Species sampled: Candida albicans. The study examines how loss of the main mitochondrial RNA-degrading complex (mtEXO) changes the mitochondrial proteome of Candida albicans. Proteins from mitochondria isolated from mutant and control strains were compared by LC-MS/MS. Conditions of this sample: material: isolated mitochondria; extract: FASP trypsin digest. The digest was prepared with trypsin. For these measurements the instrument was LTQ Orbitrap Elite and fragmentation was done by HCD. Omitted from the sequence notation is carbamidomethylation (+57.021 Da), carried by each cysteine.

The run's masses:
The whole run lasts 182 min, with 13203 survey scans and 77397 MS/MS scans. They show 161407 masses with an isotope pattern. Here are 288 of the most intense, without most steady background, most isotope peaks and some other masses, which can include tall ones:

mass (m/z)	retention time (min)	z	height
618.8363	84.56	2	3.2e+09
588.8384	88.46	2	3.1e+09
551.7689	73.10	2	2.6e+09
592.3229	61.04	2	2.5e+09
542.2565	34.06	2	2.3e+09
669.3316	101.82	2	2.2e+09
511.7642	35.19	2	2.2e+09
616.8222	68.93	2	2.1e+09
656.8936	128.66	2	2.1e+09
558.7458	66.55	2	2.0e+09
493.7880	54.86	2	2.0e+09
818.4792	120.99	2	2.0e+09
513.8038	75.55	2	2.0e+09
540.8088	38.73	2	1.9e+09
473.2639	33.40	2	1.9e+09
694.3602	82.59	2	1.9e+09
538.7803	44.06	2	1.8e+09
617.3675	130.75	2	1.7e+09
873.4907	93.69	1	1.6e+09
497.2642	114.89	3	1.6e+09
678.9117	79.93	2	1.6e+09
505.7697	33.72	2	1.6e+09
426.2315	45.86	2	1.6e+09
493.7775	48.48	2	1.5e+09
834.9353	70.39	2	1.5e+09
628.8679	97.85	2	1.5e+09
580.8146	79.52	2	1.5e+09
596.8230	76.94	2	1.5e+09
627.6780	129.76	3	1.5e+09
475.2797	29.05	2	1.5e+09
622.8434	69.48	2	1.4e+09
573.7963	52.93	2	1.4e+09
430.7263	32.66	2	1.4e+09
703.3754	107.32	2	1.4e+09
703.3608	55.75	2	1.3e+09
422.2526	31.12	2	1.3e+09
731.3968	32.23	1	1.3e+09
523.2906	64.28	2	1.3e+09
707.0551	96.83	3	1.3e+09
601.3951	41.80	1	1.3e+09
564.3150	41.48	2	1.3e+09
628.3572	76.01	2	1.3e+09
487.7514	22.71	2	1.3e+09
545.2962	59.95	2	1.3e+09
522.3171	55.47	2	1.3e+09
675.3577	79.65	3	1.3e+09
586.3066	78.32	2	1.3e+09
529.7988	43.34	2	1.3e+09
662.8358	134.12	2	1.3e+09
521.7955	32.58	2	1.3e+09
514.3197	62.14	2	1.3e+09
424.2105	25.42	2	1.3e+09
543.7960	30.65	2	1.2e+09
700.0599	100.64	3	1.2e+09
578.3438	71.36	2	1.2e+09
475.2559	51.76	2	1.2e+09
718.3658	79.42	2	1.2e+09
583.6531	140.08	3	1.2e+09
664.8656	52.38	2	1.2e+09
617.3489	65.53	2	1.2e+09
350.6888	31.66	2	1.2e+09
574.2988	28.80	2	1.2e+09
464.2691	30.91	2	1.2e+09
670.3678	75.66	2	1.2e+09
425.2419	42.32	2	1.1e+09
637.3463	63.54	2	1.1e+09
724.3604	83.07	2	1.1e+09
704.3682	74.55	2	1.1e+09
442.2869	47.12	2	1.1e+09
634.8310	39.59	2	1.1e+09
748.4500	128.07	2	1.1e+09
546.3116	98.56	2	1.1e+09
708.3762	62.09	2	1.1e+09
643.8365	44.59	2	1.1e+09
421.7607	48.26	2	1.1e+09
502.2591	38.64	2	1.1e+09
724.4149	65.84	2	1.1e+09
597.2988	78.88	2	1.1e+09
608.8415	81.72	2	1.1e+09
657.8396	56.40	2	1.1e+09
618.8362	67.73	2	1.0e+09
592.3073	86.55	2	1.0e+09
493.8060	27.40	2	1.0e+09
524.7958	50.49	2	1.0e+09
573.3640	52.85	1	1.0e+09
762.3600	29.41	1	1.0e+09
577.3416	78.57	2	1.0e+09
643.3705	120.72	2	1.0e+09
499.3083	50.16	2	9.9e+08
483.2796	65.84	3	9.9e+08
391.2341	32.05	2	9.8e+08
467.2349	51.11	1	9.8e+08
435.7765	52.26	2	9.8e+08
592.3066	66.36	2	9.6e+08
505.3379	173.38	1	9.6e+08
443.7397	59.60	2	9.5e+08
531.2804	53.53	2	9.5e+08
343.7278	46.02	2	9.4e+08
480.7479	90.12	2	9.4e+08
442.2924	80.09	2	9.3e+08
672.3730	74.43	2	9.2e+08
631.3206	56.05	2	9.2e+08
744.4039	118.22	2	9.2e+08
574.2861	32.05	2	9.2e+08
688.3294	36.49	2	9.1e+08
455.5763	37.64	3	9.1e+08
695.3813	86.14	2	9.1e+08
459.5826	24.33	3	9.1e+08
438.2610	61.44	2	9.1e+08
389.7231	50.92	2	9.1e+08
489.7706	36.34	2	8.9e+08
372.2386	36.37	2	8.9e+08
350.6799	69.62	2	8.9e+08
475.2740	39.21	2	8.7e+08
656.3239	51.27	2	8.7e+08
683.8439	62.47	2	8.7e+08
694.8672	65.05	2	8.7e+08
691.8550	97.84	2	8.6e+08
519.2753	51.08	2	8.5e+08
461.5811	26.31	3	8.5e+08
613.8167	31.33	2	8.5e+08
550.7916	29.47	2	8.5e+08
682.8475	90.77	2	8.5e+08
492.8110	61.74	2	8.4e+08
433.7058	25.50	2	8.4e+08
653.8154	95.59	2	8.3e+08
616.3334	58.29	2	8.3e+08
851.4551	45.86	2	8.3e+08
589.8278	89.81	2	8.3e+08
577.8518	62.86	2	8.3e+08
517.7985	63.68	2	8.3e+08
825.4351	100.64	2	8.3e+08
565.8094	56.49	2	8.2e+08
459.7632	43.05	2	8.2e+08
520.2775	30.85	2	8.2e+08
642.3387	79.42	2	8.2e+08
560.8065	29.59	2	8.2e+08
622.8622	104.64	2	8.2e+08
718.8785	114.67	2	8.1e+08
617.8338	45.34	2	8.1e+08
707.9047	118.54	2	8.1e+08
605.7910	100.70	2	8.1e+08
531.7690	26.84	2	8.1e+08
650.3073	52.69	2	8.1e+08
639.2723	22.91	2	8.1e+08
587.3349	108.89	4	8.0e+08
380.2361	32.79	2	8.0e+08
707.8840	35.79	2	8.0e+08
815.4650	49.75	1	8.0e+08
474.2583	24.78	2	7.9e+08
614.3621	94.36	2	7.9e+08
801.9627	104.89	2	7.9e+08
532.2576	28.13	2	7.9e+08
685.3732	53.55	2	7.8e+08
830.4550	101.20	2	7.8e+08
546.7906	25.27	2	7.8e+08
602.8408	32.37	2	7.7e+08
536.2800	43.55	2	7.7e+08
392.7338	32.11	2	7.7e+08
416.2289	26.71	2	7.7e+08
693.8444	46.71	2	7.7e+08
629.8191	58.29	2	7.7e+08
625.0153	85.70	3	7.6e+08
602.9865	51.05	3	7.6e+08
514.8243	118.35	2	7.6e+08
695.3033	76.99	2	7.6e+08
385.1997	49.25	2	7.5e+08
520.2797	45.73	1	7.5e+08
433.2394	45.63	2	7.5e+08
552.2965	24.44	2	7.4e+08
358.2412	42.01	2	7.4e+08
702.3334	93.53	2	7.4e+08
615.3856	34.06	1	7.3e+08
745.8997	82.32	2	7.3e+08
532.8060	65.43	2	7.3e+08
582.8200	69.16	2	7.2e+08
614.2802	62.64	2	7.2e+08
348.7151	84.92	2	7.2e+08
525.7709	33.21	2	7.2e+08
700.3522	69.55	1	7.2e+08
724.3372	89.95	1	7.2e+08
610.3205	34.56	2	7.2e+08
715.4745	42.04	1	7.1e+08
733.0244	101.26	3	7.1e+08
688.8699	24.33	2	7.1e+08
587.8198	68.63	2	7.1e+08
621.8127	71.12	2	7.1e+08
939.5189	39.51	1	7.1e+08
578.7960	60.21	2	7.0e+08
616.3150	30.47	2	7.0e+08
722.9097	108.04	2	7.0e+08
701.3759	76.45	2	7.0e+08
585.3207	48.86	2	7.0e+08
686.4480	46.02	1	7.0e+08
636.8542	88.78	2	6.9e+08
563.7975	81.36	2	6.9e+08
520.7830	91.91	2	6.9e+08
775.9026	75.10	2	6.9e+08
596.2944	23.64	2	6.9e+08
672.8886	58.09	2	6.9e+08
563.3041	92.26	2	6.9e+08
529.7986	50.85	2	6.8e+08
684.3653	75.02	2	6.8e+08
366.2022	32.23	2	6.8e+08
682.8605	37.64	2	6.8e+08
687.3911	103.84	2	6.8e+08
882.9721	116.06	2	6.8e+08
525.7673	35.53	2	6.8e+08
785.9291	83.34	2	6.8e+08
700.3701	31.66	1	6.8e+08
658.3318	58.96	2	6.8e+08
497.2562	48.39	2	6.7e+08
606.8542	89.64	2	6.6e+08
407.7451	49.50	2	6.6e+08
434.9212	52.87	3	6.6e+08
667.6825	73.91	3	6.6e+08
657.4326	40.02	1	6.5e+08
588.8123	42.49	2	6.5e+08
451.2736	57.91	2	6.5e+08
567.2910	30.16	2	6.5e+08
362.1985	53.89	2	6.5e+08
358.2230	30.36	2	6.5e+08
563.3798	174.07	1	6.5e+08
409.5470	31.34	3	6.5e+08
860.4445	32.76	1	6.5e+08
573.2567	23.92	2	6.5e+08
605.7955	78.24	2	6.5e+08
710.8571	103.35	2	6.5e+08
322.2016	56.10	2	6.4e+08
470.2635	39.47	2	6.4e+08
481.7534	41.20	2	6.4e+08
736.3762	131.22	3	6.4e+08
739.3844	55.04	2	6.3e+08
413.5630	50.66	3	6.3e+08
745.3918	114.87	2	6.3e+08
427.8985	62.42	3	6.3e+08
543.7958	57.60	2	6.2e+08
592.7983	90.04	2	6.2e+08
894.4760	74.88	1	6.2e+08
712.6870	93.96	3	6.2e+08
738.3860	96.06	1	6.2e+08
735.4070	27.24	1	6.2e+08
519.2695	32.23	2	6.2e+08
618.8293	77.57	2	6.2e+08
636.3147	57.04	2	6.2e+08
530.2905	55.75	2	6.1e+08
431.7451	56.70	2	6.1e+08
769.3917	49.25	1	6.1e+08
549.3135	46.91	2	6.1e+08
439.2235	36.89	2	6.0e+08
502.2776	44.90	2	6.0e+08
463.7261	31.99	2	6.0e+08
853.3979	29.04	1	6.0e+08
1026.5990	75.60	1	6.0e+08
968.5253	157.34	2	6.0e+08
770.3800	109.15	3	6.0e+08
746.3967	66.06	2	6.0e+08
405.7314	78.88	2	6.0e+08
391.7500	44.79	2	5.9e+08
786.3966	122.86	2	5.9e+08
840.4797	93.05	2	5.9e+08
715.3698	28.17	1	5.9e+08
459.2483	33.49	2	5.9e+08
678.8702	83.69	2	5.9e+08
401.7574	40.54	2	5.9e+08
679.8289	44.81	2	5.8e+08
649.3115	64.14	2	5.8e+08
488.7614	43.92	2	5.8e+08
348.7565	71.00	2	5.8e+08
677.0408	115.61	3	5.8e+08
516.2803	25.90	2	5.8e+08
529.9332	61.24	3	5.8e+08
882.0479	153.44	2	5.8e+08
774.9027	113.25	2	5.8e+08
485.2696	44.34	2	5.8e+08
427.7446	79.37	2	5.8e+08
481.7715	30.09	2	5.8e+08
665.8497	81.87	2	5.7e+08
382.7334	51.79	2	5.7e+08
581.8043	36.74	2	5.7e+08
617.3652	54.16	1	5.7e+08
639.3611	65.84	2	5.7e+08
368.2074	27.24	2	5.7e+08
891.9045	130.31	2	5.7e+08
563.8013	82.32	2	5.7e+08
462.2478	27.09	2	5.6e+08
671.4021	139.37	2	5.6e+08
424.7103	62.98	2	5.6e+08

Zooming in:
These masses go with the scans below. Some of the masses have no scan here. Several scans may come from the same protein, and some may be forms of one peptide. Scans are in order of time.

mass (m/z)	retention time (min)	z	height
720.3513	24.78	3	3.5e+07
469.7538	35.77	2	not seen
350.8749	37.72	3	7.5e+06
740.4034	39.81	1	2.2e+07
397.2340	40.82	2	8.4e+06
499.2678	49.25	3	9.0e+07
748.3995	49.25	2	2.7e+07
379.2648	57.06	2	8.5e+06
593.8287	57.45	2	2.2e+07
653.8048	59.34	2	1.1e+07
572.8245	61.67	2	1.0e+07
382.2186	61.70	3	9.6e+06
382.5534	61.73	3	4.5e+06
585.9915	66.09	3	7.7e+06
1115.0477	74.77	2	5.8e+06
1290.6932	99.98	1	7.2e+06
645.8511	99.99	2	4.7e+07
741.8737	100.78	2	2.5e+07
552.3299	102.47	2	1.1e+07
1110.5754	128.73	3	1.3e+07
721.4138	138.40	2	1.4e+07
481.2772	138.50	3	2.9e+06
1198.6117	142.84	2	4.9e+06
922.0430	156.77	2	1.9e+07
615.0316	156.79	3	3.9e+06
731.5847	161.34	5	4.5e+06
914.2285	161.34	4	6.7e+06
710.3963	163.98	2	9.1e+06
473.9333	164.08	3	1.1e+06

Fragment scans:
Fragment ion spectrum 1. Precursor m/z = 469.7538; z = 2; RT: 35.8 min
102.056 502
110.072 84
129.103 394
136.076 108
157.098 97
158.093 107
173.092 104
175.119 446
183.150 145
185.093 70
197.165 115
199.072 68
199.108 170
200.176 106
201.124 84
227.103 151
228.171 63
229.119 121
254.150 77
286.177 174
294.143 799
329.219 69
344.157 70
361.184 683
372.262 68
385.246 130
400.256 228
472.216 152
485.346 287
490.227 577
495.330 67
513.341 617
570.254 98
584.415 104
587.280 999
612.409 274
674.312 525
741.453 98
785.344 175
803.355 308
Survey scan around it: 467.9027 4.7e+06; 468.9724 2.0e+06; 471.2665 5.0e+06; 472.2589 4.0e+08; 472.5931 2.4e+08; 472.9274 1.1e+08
Matched peaks: -
Shortlist: no reliable match

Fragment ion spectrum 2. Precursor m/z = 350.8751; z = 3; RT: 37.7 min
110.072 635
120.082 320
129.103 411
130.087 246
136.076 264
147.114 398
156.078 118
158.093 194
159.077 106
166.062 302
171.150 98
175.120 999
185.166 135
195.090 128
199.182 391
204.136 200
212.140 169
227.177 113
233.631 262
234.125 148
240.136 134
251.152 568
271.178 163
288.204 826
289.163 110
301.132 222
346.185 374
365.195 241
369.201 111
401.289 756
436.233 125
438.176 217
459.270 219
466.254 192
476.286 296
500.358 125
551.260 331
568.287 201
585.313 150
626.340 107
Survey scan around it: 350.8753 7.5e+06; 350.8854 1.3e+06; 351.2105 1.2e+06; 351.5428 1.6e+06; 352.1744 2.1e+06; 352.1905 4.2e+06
Matched peaks: {"y1": 175.120, "y2": 288.204, "y3": 401.289, "y4": 500.358, "b2": 251.152, "b3": 365.195, "b4": 436.233, "b5": 551.260, "y1-NH3": 158.093, "y2-NH3": 271.178, "int(LI-CO)": 199.182, "int(LI)": 227.177, "int(HNAD)": 438.176, "immonium H": 110.072}
Shortlist:
- IHNADVLIR | 99%

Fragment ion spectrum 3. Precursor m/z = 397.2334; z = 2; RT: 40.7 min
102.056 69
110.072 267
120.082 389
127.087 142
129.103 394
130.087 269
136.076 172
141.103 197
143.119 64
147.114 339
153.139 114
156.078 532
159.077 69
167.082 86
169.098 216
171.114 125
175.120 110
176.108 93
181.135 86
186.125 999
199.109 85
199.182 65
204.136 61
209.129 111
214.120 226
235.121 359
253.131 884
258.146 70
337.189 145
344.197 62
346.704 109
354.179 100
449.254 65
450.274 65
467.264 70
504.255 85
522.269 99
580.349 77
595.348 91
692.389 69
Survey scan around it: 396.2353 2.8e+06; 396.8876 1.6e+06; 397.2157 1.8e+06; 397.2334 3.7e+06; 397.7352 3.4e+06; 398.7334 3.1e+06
Matched peaks: {"y1": 156.078, "y2": 253.131, "y3": 354.179, "y4": 467.264, "y5": 580.349, "b2": 214.120, "y2-H2O": 235.121, "y4-H2O": 449.254, "a2": 186.125, "int(TP-CO)": 171.114, "int(TP)": 199.109, "immonium H": 110.072}
Shortlist:
- NVILTPH | 99%

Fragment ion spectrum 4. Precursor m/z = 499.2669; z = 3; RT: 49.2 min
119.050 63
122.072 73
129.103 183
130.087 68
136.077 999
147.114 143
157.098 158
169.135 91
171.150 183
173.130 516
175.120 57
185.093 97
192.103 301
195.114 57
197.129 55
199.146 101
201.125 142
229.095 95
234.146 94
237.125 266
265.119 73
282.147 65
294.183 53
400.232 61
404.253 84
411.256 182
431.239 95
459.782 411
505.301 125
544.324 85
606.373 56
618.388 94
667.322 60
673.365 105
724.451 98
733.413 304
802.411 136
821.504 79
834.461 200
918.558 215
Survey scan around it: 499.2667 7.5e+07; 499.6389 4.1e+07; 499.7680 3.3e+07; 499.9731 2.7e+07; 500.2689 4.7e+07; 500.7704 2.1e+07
Matched peaks: {"y1": 147.114, "b2": 201.125, "y1-H2O": 129.103, "y1-NH3": 130.087, "a2": 173.130}
Shortlist:
- TVNNILSNHNIEK | 60%
- VLSNQYGVPIYDK | 5%
Another sequence also explains some of the peaks.

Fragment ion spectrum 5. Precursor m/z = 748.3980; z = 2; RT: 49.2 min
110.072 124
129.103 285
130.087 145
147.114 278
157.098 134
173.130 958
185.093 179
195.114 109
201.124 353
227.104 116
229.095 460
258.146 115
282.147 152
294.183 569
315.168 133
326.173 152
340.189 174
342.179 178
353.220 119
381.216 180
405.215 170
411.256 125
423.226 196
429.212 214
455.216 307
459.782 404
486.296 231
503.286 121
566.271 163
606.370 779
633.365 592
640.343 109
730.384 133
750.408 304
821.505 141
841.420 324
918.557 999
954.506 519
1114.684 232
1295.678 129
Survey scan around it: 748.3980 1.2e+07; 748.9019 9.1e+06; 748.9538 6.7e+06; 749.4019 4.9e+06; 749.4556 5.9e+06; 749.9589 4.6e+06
Matched peaks: {"y1": 147.114, "y4": 503.286, "y5": 640.343, "y7": 841.420, "y8": 954.506, "y11": 1295.678, "b2": 201.124, "b3": 315.168, "b4": 429.212, "y1-H2O": 129.103, "y1-NH3": 130.087, "y2-H2O": 258.146, "a2": 173.130, "int(NNI)": 342.179, "immonium H": 110.072}
Shortlist:
- TVNNILSNHNIEK | 99%

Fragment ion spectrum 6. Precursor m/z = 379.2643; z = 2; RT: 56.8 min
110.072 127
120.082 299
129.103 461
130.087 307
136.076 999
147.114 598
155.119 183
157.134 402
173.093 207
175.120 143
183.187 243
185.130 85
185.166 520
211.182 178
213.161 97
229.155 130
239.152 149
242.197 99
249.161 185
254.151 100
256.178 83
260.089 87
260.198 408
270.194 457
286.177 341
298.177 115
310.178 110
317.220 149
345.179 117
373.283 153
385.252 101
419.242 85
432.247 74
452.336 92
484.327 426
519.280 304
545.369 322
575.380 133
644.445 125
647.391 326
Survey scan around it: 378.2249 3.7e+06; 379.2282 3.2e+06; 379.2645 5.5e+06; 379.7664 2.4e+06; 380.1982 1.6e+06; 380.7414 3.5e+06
Matched peaks: {"y1": 147.114, "y2": 260.198, "y3": 373.283, "y5": 545.369, "b2": 213.161, "y1-H2O": 129.103, "y1-NH3": 130.087, "a2": 185.166, "int(TAL)": 286.177}
Shortlist:
- IVTALLK | 90%

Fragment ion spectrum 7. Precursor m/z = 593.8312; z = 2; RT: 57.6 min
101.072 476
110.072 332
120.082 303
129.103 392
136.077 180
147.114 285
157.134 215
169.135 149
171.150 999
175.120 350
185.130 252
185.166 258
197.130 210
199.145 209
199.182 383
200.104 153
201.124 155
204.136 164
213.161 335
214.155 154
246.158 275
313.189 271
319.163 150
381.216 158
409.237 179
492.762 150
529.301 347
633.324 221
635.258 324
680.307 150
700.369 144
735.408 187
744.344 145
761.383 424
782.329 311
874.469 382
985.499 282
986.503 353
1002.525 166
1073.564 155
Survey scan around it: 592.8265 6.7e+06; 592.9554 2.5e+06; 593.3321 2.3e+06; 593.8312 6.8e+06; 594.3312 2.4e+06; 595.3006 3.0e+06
Matched peaks: {"y1": 175.120, "y5": 633.324, "y6": 761.383, "y7": 874.469, "y8": 1002.525, "y9": 1073.564, "b2": 185.130, "b3": 313.189, "y8-NH3": 985.499, "y8-H2O++": 492.762, "a2": 157.134, "immonium Q": 101.072}
Shortlist:
- IAQIQEELSR | 90%

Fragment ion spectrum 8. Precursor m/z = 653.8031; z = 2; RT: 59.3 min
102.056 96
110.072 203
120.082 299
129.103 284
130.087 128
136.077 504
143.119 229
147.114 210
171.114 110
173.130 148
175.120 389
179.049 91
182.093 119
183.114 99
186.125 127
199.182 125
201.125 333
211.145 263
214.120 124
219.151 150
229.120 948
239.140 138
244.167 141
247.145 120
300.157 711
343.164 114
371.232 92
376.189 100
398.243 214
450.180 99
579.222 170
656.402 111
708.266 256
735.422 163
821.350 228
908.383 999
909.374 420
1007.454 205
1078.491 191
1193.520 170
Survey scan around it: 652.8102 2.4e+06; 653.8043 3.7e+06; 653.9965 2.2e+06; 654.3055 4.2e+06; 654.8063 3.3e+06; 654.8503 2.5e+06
Matched peaks: {"y1": 175.120, "y3": 450.180, "y4": 579.222, "y5": 708.266, "y6": 821.350, "y7": 908.383, "y8": 1007.454, "y9": 1078.491, "y10": 1193.520, "b2": 229.120, "b3": 300.157, "a2": 201.125, "int(AV-CO)": 143.119, "int(AV)": 171.114, "int(AVSL)": 371.232, "immonium E": 102.056}
Shortlist:
- IDAVSLEECDR | 99%

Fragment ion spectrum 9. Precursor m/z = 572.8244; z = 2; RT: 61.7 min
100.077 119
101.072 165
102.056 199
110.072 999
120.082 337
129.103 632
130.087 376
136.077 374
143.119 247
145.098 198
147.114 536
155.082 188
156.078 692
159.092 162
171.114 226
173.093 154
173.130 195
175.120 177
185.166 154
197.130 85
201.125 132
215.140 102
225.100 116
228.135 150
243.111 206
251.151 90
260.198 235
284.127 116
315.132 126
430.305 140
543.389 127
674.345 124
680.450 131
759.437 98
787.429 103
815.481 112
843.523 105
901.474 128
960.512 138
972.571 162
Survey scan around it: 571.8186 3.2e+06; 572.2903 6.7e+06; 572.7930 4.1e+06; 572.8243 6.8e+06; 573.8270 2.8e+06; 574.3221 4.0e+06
Matched peaks: {"y1": 147.114, "y2": 260.198, "y4": 430.305, "y5": 543.389, "y6": 680.450, "b2": 173.093, "y1-H2O": 129.103, "y1-NH3": 130.087, "b2-H2O": 155.082, "b3-H2O": 284.127, "a2": 145.098, "int(IG-CO)": 143.119, "int(IG)": 171.114, "int(HI)": 251.151, "immonium E": 102.056, "immonium H": 110.072, "immonium Y": 136.077}
Shortlist:
- ATEYHIGLLK | 99%

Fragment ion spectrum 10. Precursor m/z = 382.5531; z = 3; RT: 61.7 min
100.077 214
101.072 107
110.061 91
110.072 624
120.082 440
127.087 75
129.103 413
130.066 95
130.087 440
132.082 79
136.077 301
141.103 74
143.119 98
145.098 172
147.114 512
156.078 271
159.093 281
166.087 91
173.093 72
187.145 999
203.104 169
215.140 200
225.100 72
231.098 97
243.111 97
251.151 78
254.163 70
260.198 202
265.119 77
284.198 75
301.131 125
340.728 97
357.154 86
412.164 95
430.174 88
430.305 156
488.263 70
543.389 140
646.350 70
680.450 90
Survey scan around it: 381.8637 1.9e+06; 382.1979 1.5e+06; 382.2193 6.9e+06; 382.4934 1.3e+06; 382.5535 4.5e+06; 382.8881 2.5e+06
Matched peaks: {"y1": 147.114, "y2": 260.198, "y3++": 187.145, "y4": 430.305, "y5": 543.389, "y6": 680.450, "y6++": 340.728, "b2": 173.093, "y1-H2O": 129.103, "y1-NH3": 130.087, "a2": 145.098, "int(TE-CO)": 203.104, "int(TE)": 231.098, "int(HI)": 251.151, "int(IGL)": 284.198, "int(YH)": 301.131, "int(EYH-H2O)": 412.164, "int(EYH)": 430.174, "immonium H": 110.072, "immonium Y": 136.077}
Shortlist:
- ATEYHIGLLK at M+1 | 99%

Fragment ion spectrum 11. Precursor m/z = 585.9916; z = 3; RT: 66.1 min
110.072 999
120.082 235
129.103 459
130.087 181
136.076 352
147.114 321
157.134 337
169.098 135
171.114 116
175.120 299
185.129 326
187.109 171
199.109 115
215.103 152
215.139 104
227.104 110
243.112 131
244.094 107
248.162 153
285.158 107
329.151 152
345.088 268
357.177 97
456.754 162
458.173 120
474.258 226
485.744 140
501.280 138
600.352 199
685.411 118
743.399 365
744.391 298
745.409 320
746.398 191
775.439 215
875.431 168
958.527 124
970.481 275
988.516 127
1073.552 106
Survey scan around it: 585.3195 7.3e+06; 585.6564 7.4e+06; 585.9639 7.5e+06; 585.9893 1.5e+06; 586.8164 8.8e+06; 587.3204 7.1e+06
Matched peaks: {"y1": 147.114, "y2": 248.162, "y4": 474.258, "y7": 743.399, "b7": 775.439, "b8++": 456.754, "y1-H2O": 129.103, "y1-NH3": 130.087, "immonium H": 110.072, "immonium F": 120.082}
Shortlist:
- KADFVTLHVPATPETK at M+2 | 90%

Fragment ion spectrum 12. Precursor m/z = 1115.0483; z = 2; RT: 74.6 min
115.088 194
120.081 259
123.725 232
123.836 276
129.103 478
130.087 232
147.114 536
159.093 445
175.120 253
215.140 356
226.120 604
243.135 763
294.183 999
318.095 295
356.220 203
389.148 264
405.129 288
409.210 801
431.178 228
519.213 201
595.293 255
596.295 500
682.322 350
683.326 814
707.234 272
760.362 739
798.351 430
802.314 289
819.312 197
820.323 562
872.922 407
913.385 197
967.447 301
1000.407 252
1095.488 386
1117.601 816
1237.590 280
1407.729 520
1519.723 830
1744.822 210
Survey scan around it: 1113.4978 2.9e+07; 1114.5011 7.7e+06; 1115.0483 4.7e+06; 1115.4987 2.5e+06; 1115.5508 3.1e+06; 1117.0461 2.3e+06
Matched peaks: {"y1": 147.114, "y14": 1237.590, "y15++": 683.326, "y17": 1519.723, "y17++": 760.362, "y19": 1744.822, "y19++": 872.922, "b2": 243.135, "b3": 356.220, "y1-H2O": 129.103, "y1-NH3": 130.087, "a2": 215.140, "immonium F": 120.081}
Shortlist:
- ELLEPQPGQGSSGGGGQGFEVAK | 90%

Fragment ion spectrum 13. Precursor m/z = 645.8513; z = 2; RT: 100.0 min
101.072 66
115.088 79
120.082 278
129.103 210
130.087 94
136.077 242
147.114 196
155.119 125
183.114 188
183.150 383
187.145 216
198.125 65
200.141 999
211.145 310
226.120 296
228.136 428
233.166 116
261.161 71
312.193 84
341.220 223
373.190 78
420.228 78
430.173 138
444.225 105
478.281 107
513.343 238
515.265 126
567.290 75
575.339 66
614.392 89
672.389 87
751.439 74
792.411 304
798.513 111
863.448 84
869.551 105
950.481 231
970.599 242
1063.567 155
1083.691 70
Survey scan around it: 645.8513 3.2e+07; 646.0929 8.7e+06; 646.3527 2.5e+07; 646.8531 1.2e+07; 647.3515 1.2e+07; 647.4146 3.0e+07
Matched peaks: {"y1": 147.114, "y4": 420.228, "y7": 792.411, "y8": 863.448, "y9": 950.481, "y10": 1063.567, "b2": 228.136, "b3": 341.220, "y1-H2O": 129.103, "y1-NH3": 130.087, "a2": 200.141, "int(PQ-CO)": 198.125, "int(PQ)": 226.120, "int(PQF)": 373.190, "int(APQF)": 444.225, "int(PQFAA)": 515.265, "immonium Q": 101.072, "immonium F": 120.082}
Shortlist:
- NLLSAPQFAAMK | 99%

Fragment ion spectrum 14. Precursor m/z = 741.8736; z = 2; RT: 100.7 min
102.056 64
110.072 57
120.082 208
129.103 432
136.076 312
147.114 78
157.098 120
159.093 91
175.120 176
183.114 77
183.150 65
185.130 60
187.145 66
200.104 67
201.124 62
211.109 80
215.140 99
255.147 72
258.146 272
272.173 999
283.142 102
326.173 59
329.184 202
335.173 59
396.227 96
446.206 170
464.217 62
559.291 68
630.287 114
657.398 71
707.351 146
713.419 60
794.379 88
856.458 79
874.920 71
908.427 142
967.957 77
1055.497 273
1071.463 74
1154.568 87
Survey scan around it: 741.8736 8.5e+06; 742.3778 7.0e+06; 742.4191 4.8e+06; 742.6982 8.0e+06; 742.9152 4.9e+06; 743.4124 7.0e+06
Matched peaks: {"y1": 175.120, "y6": 707.351, "y7": 794.379, "y8": 908.427, "y9": 1055.497, "y10": 1154.568, "b3": 258.146, "b4": 329.184, "y4-NH3": 446.206, "immonium F": 120.082}
Shortlist:
- SGIAVFNSPFSNSR | 99%

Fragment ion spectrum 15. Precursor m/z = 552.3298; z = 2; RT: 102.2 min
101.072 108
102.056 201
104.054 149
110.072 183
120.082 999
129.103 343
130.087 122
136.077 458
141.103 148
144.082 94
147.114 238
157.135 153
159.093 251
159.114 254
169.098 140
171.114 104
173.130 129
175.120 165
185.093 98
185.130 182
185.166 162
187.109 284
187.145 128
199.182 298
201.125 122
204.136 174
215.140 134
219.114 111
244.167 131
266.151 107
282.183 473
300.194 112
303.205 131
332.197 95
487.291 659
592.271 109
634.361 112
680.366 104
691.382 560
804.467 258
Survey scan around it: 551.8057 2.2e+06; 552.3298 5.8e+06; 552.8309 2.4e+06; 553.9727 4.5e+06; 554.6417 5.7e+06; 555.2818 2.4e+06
Matched peaks: {"y1": 147.114, "y2": 204.136, "y3": 303.205, "y5": 487.291, "y6": 634.361, "y7": 691.382, "y8": 804.467, "b2": 187.109, "b3": 300.194, "y1-H2O": 129.103, "y1-NH3": 130.087, "b2-H2O": 169.098, "b3-H2O": 282.183, "a2": 159.114, "int(IG)": 171.114, "int(SL-CO)": 173.130, "int(PS)": 185.093, "int(SL)": 201.125, "immonium F": 120.082}
Shortlist:
- VSLIGFPSVGK | 99%

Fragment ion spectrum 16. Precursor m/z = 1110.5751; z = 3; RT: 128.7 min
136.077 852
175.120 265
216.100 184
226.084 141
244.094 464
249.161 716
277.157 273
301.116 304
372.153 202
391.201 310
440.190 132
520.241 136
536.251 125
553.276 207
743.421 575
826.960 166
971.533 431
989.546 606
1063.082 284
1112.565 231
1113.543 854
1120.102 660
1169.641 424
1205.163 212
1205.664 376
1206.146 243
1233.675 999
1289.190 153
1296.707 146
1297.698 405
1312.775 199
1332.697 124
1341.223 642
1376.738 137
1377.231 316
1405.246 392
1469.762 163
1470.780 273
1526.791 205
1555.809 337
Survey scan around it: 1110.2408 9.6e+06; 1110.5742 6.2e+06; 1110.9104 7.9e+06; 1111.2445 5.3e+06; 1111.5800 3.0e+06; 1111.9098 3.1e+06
Matched peaks: {"y1": 175.120, "y6": 743.421, "y8": 971.533, "y11": 1296.707, "y14++": 826.960, "y17++": 989.546, "y18++": 1063.082, "y19++": 1120.102, "y20++": 1169.641, "y21++": 1205.163, "y22++": 1233.675, "y23++": 1297.698, "y24++": 1341.223, "y25++": 1376.738, "y26++": 1405.246, "y27++": 1469.762, "y28++": 1526.791, "b2": 277.157, "b3": 391.201, "b4": 520.241, "y23-NH3++": 1289.190, "y24-NH3++": 1332.697, "a2": 249.161, "int(SQ)": 216.100, "int(NE-H2O)": 226.084, "int(NE)": 244.094, "int(NEG)": 301.116, "int(DQQ)": 372.153, "immonium Y": 136.077, "y21++ iso1": 1205.664, "y25++ iso1": 1377.231}
Shortlist:
- YINEGASQGAVNFPEVSLRPLDLDQQNVVR at M+1 | 99%

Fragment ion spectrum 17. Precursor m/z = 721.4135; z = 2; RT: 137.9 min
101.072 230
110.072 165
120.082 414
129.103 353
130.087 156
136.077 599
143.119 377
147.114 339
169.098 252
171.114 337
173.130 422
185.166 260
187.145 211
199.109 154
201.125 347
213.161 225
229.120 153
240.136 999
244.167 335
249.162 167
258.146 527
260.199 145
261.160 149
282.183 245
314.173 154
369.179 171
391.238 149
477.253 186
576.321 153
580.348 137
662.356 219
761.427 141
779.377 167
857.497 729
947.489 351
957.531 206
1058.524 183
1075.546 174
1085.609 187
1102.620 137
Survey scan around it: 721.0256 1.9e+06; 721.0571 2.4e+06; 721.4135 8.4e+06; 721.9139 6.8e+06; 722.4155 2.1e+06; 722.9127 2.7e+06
Matched peaks: {"y1": 147.114, "y4": 477.253, "y5": 576.321, "y8": 857.497, "y10": 1085.609, "b3": 258.146, "y1-H2O": 129.103, "y1-NH3": 130.087, "b3-H2O": 240.136, "int(IPA)": 282.183, "int(VVD)": 314.173, "int(PALVQA)": 580.348, "immonium Q": 101.072}
Shortlist:
- GTVVDIPALVQAMK | 90%

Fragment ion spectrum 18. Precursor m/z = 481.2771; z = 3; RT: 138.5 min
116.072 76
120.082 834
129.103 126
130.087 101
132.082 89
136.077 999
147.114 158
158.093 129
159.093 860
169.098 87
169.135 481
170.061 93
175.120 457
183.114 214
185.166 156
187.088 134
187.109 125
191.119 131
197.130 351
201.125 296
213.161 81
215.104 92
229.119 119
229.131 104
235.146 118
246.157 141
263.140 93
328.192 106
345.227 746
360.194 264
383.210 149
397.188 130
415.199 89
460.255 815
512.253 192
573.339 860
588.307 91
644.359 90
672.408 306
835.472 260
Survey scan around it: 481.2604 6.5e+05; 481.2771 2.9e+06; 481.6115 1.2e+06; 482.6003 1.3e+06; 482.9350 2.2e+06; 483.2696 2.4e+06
Matched peaks: {"y1": 147.114, "y1-H2O": 129.103, "y1-NH3": 130.087}
Shortlist:
- GTVVDIPALVQAMK | 60%

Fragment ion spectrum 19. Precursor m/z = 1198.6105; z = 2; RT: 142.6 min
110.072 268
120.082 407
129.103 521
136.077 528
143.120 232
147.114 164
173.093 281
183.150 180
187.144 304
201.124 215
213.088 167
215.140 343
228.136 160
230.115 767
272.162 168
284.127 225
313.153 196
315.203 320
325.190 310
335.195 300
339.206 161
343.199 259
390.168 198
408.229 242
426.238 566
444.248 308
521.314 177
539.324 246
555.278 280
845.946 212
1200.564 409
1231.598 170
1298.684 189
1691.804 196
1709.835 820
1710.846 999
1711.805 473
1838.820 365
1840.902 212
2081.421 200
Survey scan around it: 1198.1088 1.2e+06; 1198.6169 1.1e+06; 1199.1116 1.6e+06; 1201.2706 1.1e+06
Matched peaks: -
Shortlist: unidentified

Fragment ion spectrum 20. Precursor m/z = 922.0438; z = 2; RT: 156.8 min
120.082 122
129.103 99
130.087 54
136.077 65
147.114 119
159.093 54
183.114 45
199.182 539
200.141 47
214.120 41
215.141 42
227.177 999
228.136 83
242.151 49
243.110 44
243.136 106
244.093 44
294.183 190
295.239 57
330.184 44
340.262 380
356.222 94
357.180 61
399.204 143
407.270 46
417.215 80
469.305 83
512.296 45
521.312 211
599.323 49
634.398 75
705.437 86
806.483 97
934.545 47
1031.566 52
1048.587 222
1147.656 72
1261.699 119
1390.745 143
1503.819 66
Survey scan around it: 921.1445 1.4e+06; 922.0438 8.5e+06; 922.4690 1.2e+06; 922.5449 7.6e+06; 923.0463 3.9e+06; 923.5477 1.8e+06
Matched peaks: {"y1": 147.114, "y2": 294.183, "y3": 407.270, "y4": 521.312, "y5": 634.398, "y6": 705.437, "y7": 806.483, "y8": 934.545, "y9": 1048.587, "y10": 1147.656, "y11": 1261.699, "y12": 1390.745, "y13": 1503.819, "b2": 227.177, "b3": 340.262, "y1-H2O": 129.103, "y1-NH3": 130.087, "y9-NH3": 1031.566, "a2": 199.182, "int(IN-CO)": 200.141, "int(NV)": 214.120, "int(LE-CO)": 215.141, "int(IN)": 228.136, "int(NQ)": 243.110, "int(LE)": 243.136, "int(EN)": 244.093, "int(LLE)": 356.222, "int(LEN)": 357.180, "int(LLLE)": 469.305, "immonium F": 120.082}
Shortlist:
- ILLLENVNQTAINIFK | 99%

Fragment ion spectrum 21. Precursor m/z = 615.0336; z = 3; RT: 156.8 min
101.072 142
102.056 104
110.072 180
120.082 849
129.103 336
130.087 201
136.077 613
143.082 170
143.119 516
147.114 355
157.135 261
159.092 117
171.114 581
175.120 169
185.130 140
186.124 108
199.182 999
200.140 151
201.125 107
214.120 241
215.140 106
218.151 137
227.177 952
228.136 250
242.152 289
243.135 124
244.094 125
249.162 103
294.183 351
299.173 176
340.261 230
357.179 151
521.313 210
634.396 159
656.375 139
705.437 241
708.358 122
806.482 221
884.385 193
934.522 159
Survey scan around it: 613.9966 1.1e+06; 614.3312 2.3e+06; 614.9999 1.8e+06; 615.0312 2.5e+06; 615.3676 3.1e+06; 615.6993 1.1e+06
The same neutral mass as scan 20, in a different charge state and at about the same time. Shared peaks include that scan's b2, b3, y1, y2, y4, y5, y6 and y7.
Matched peaks: {"y1": 147.114, "y2": 294.183, "y4": 521.313, "y5": 634.396, "y6": 705.437, "y7": 806.482, "b2": 227.177, "b3": 340.261, "y1-H2O": 129.103, "y1-NH3": 130.087, "a2": 199.182, "int(AI-CO)": 157.135, "int(AI)": 185.130, "int(NV-CO)": 186.124, "int(IN-CO)": 200.140, "int(NV)": 214.120, "int(LE-CO)": 215.140, "int(IN)": 228.136, "int(LE)": 243.135, "int(EN)": 244.094, "int(AIN)": 299.173, "int(LEN)": 357.179, "immonium Q": 101.072, "immonium E": 102.056, "immonium F": 120.082}
Shortlist:
- ILLLENVNQTAINIFK | 99%

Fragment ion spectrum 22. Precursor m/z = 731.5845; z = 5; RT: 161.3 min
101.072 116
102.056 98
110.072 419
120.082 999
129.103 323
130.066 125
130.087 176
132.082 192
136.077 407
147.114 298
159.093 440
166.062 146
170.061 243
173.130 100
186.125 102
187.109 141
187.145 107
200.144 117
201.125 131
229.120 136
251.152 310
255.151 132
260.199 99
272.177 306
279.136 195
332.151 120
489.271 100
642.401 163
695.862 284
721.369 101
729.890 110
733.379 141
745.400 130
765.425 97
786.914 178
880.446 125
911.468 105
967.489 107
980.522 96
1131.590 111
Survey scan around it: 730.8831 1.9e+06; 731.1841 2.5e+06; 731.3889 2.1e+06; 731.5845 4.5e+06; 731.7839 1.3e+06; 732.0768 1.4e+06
Matched peaks: {"y1": 147.114, "y2": 260.199, "y9": 1131.590, "y12++": 729.890, "b2": 251.152, "b12++": 695.862, "b13++": 745.400, "b17++": 967.489, "y1-H2O": 129.103, "y1-NH3": 130.087, "y12-NH3++": 721.369, "b14-H2O++": 786.914, "int(VT-CO)": 173.130, "int(VT)": 201.125, "int(ID)": 229.120, "immonium Q": 101.072, "immonium E": 102.056, "immonium H": 110.072, "immonium F": 120.082, "immonium Y": 136.077}
Shortlist:
- IHNADVLIRDENVTIDDFIDVINDQHITYIK at M+2 | 90%

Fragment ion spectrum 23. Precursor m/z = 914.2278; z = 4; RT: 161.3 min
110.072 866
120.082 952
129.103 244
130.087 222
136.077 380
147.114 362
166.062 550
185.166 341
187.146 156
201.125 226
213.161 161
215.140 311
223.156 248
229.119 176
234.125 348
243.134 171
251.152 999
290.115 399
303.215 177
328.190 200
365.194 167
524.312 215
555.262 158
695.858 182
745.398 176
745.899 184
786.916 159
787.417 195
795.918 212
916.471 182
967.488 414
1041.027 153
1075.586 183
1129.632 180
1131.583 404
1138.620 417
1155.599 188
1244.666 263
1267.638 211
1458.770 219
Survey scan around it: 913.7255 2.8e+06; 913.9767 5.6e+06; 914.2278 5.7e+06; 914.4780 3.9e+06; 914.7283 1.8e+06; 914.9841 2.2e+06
Matched peaks: {"y1": 147.114, "y4": 524.312, "y9": 1131.583, "y10": 1244.666, "y12": 1458.770, "b2": 251.152, "b3": 365.194, "b12++": 695.858, "b13++": 745.398, "b14++": 795.918, "b17++": 967.488, "b18++": 1041.027, "y1-H2O": 129.103, "y1-NH3": 130.087, "b10-H2O": 1129.632, "b14-H2O++": 786.916, "b14-NH3++": 787.417, "a2": 223.156, "int(VL-CO)": 185.166, "int(TI-CO)": 187.146, "int(VT)": 201.125, "int(VL)": 213.161, "int(TI)": 215.140, "int(ID)": 229.119, "int(DVL)": 328.190, "immonium H": 110.072, "immonium F": 120.082, "immonium Y": 136.077, "b13++ iso1": 745.899}
Shortlist:
- IHNADVLIRDENVTIDDFIDVINDQHITYIK at M+2 | 90%

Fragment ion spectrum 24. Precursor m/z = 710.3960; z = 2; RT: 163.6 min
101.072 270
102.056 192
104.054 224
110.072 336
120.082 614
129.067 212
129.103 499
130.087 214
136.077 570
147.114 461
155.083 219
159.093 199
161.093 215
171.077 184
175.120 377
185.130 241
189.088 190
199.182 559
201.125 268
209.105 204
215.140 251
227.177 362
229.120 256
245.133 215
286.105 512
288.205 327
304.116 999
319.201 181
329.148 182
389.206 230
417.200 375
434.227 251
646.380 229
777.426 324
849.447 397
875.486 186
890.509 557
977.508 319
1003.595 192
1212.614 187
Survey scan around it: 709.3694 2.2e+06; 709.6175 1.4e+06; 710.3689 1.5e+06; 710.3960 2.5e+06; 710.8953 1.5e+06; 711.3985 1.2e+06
Matched peaks: {"y1": 147.114, "y3": 319.201, "y4": 434.227, "y6": 646.380, "y7": 777.426, "y8": 890.509, "y9": 1003.595, "b2": 189.088, "b3": 304.116, "b4": 417.200, "y1-H2O": 129.103, "y1-NH3": 130.087, "b2-H2O": 171.077, "b3-H2O": 286.105, "a2": 161.093, "a4": 389.206, "int(LI-CO)": 199.182, "int(DL-CO)": 201.125, "int(LI)": 227.177, "int(DL)": 229.120, "int(LM)": 245.133, "immonium M": 104.054}
Shortlist:
- TSDLILMVLDATK | 99%

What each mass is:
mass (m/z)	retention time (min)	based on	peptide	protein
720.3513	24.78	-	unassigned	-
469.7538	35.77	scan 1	unassigned	-
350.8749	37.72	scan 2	IHNADVLIR	Ribosome-interacting GTPase 2 (Q5AK43)
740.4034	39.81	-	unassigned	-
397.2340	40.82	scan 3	NVILTPH	SER33
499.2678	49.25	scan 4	TVNNILSNHNIEK (uncertain)	SER33, if the peptide is right
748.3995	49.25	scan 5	TVNNILSNHNIEK	SER33
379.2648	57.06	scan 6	IVTALLK	Ribosome-interacting GTPase 2 (Q5AK43)
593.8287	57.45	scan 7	IAQIQEELSR	Ribosome-interacting GTPase 2 (Q5AK43)
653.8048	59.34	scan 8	IDAVSLEECDR	Ribosome-interacting GTPase 2 (Q5AK43)
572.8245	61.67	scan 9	ATEYHIGLLK	Ribosome-interacting GTPase 2 (Q5AK43)
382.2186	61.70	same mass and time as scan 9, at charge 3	ATEYHIGLLK	Ribosome-interacting GTPase 2 (Q5AK43)
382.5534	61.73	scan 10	ATEYHIGLLK at M+1	Ribosome-interacting GTPase 2 (Q5AK43)
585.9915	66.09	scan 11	KADFVTLHVPATPETK at M+2	SER33
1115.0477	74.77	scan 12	ELLEPQPGQGSSGGGGQGFEVAK	Ribosome-interacting GTPase 2 (Q5AK43)
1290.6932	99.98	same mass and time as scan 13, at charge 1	NLLSAPQFAAMK	SER33
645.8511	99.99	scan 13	NLLSAPQFAAMK	SER33
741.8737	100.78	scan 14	SGIAVFNSPFSNSR	SER33
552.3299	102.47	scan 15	VSLIGFPSVGK	Ribosome-interacting GTPase 2 (Q5AK43)
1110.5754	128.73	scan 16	YINEGASQGAVNFPEVSLRPLDLDQQNVVR at M+1	SER33
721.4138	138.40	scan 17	GTVVDIPALVQAMK	SER33
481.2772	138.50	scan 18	GTVVDIPALVQAMK (uncertain)	SER33, if the peptide is right
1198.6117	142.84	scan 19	unassigned	-
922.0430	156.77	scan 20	ILLLENVNQTAINIFK	SER33
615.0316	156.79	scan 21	ILLLENVNQTAINIFK	SER33
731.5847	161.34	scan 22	IHNADVLIRDENVTIDDFIDVINDQHITYIK at M+2	Ribosome-interacting GTPase 2 (Q5AK43)
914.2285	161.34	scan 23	IHNADVLIRDENVTIDDFIDVINDQHITYIK at M+2	Ribosome-interacting GTPase 2 (Q5AK43)
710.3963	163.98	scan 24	TSDLILMVLDATK	Ribosome-interacting GTPase 2 (Q5AK43)
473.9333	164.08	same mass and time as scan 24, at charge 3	TSDLILMVLDATK	Ribosome-interacting GTPase 2 (Q5AK43)

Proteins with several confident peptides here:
- Scans 2, 6, 7, 8, 9, 10, 12, 15, 22, 23 and 24: 9 peptides of Ribosome-interacting GTPase 2 (CAALFM_C504900CA, Q5AK43). These scans cover residues 7-16, 22-31, 40-62, 68-78, 142-154, 205-211, 215-245 and 253-263 of its 369 residues.
- Scans 3, 5, 11, 13, 14, 16, 17, 20 and 21: 8 peptides of 2-oxoglutarate reductase (SER33, Q5A3K7). These scans cover residues 55-70, 138-151, 244-271, 282-295, 335-341, 364-393 and 407-419 of its 463 residues. Scans 4 and 18 may belong here too.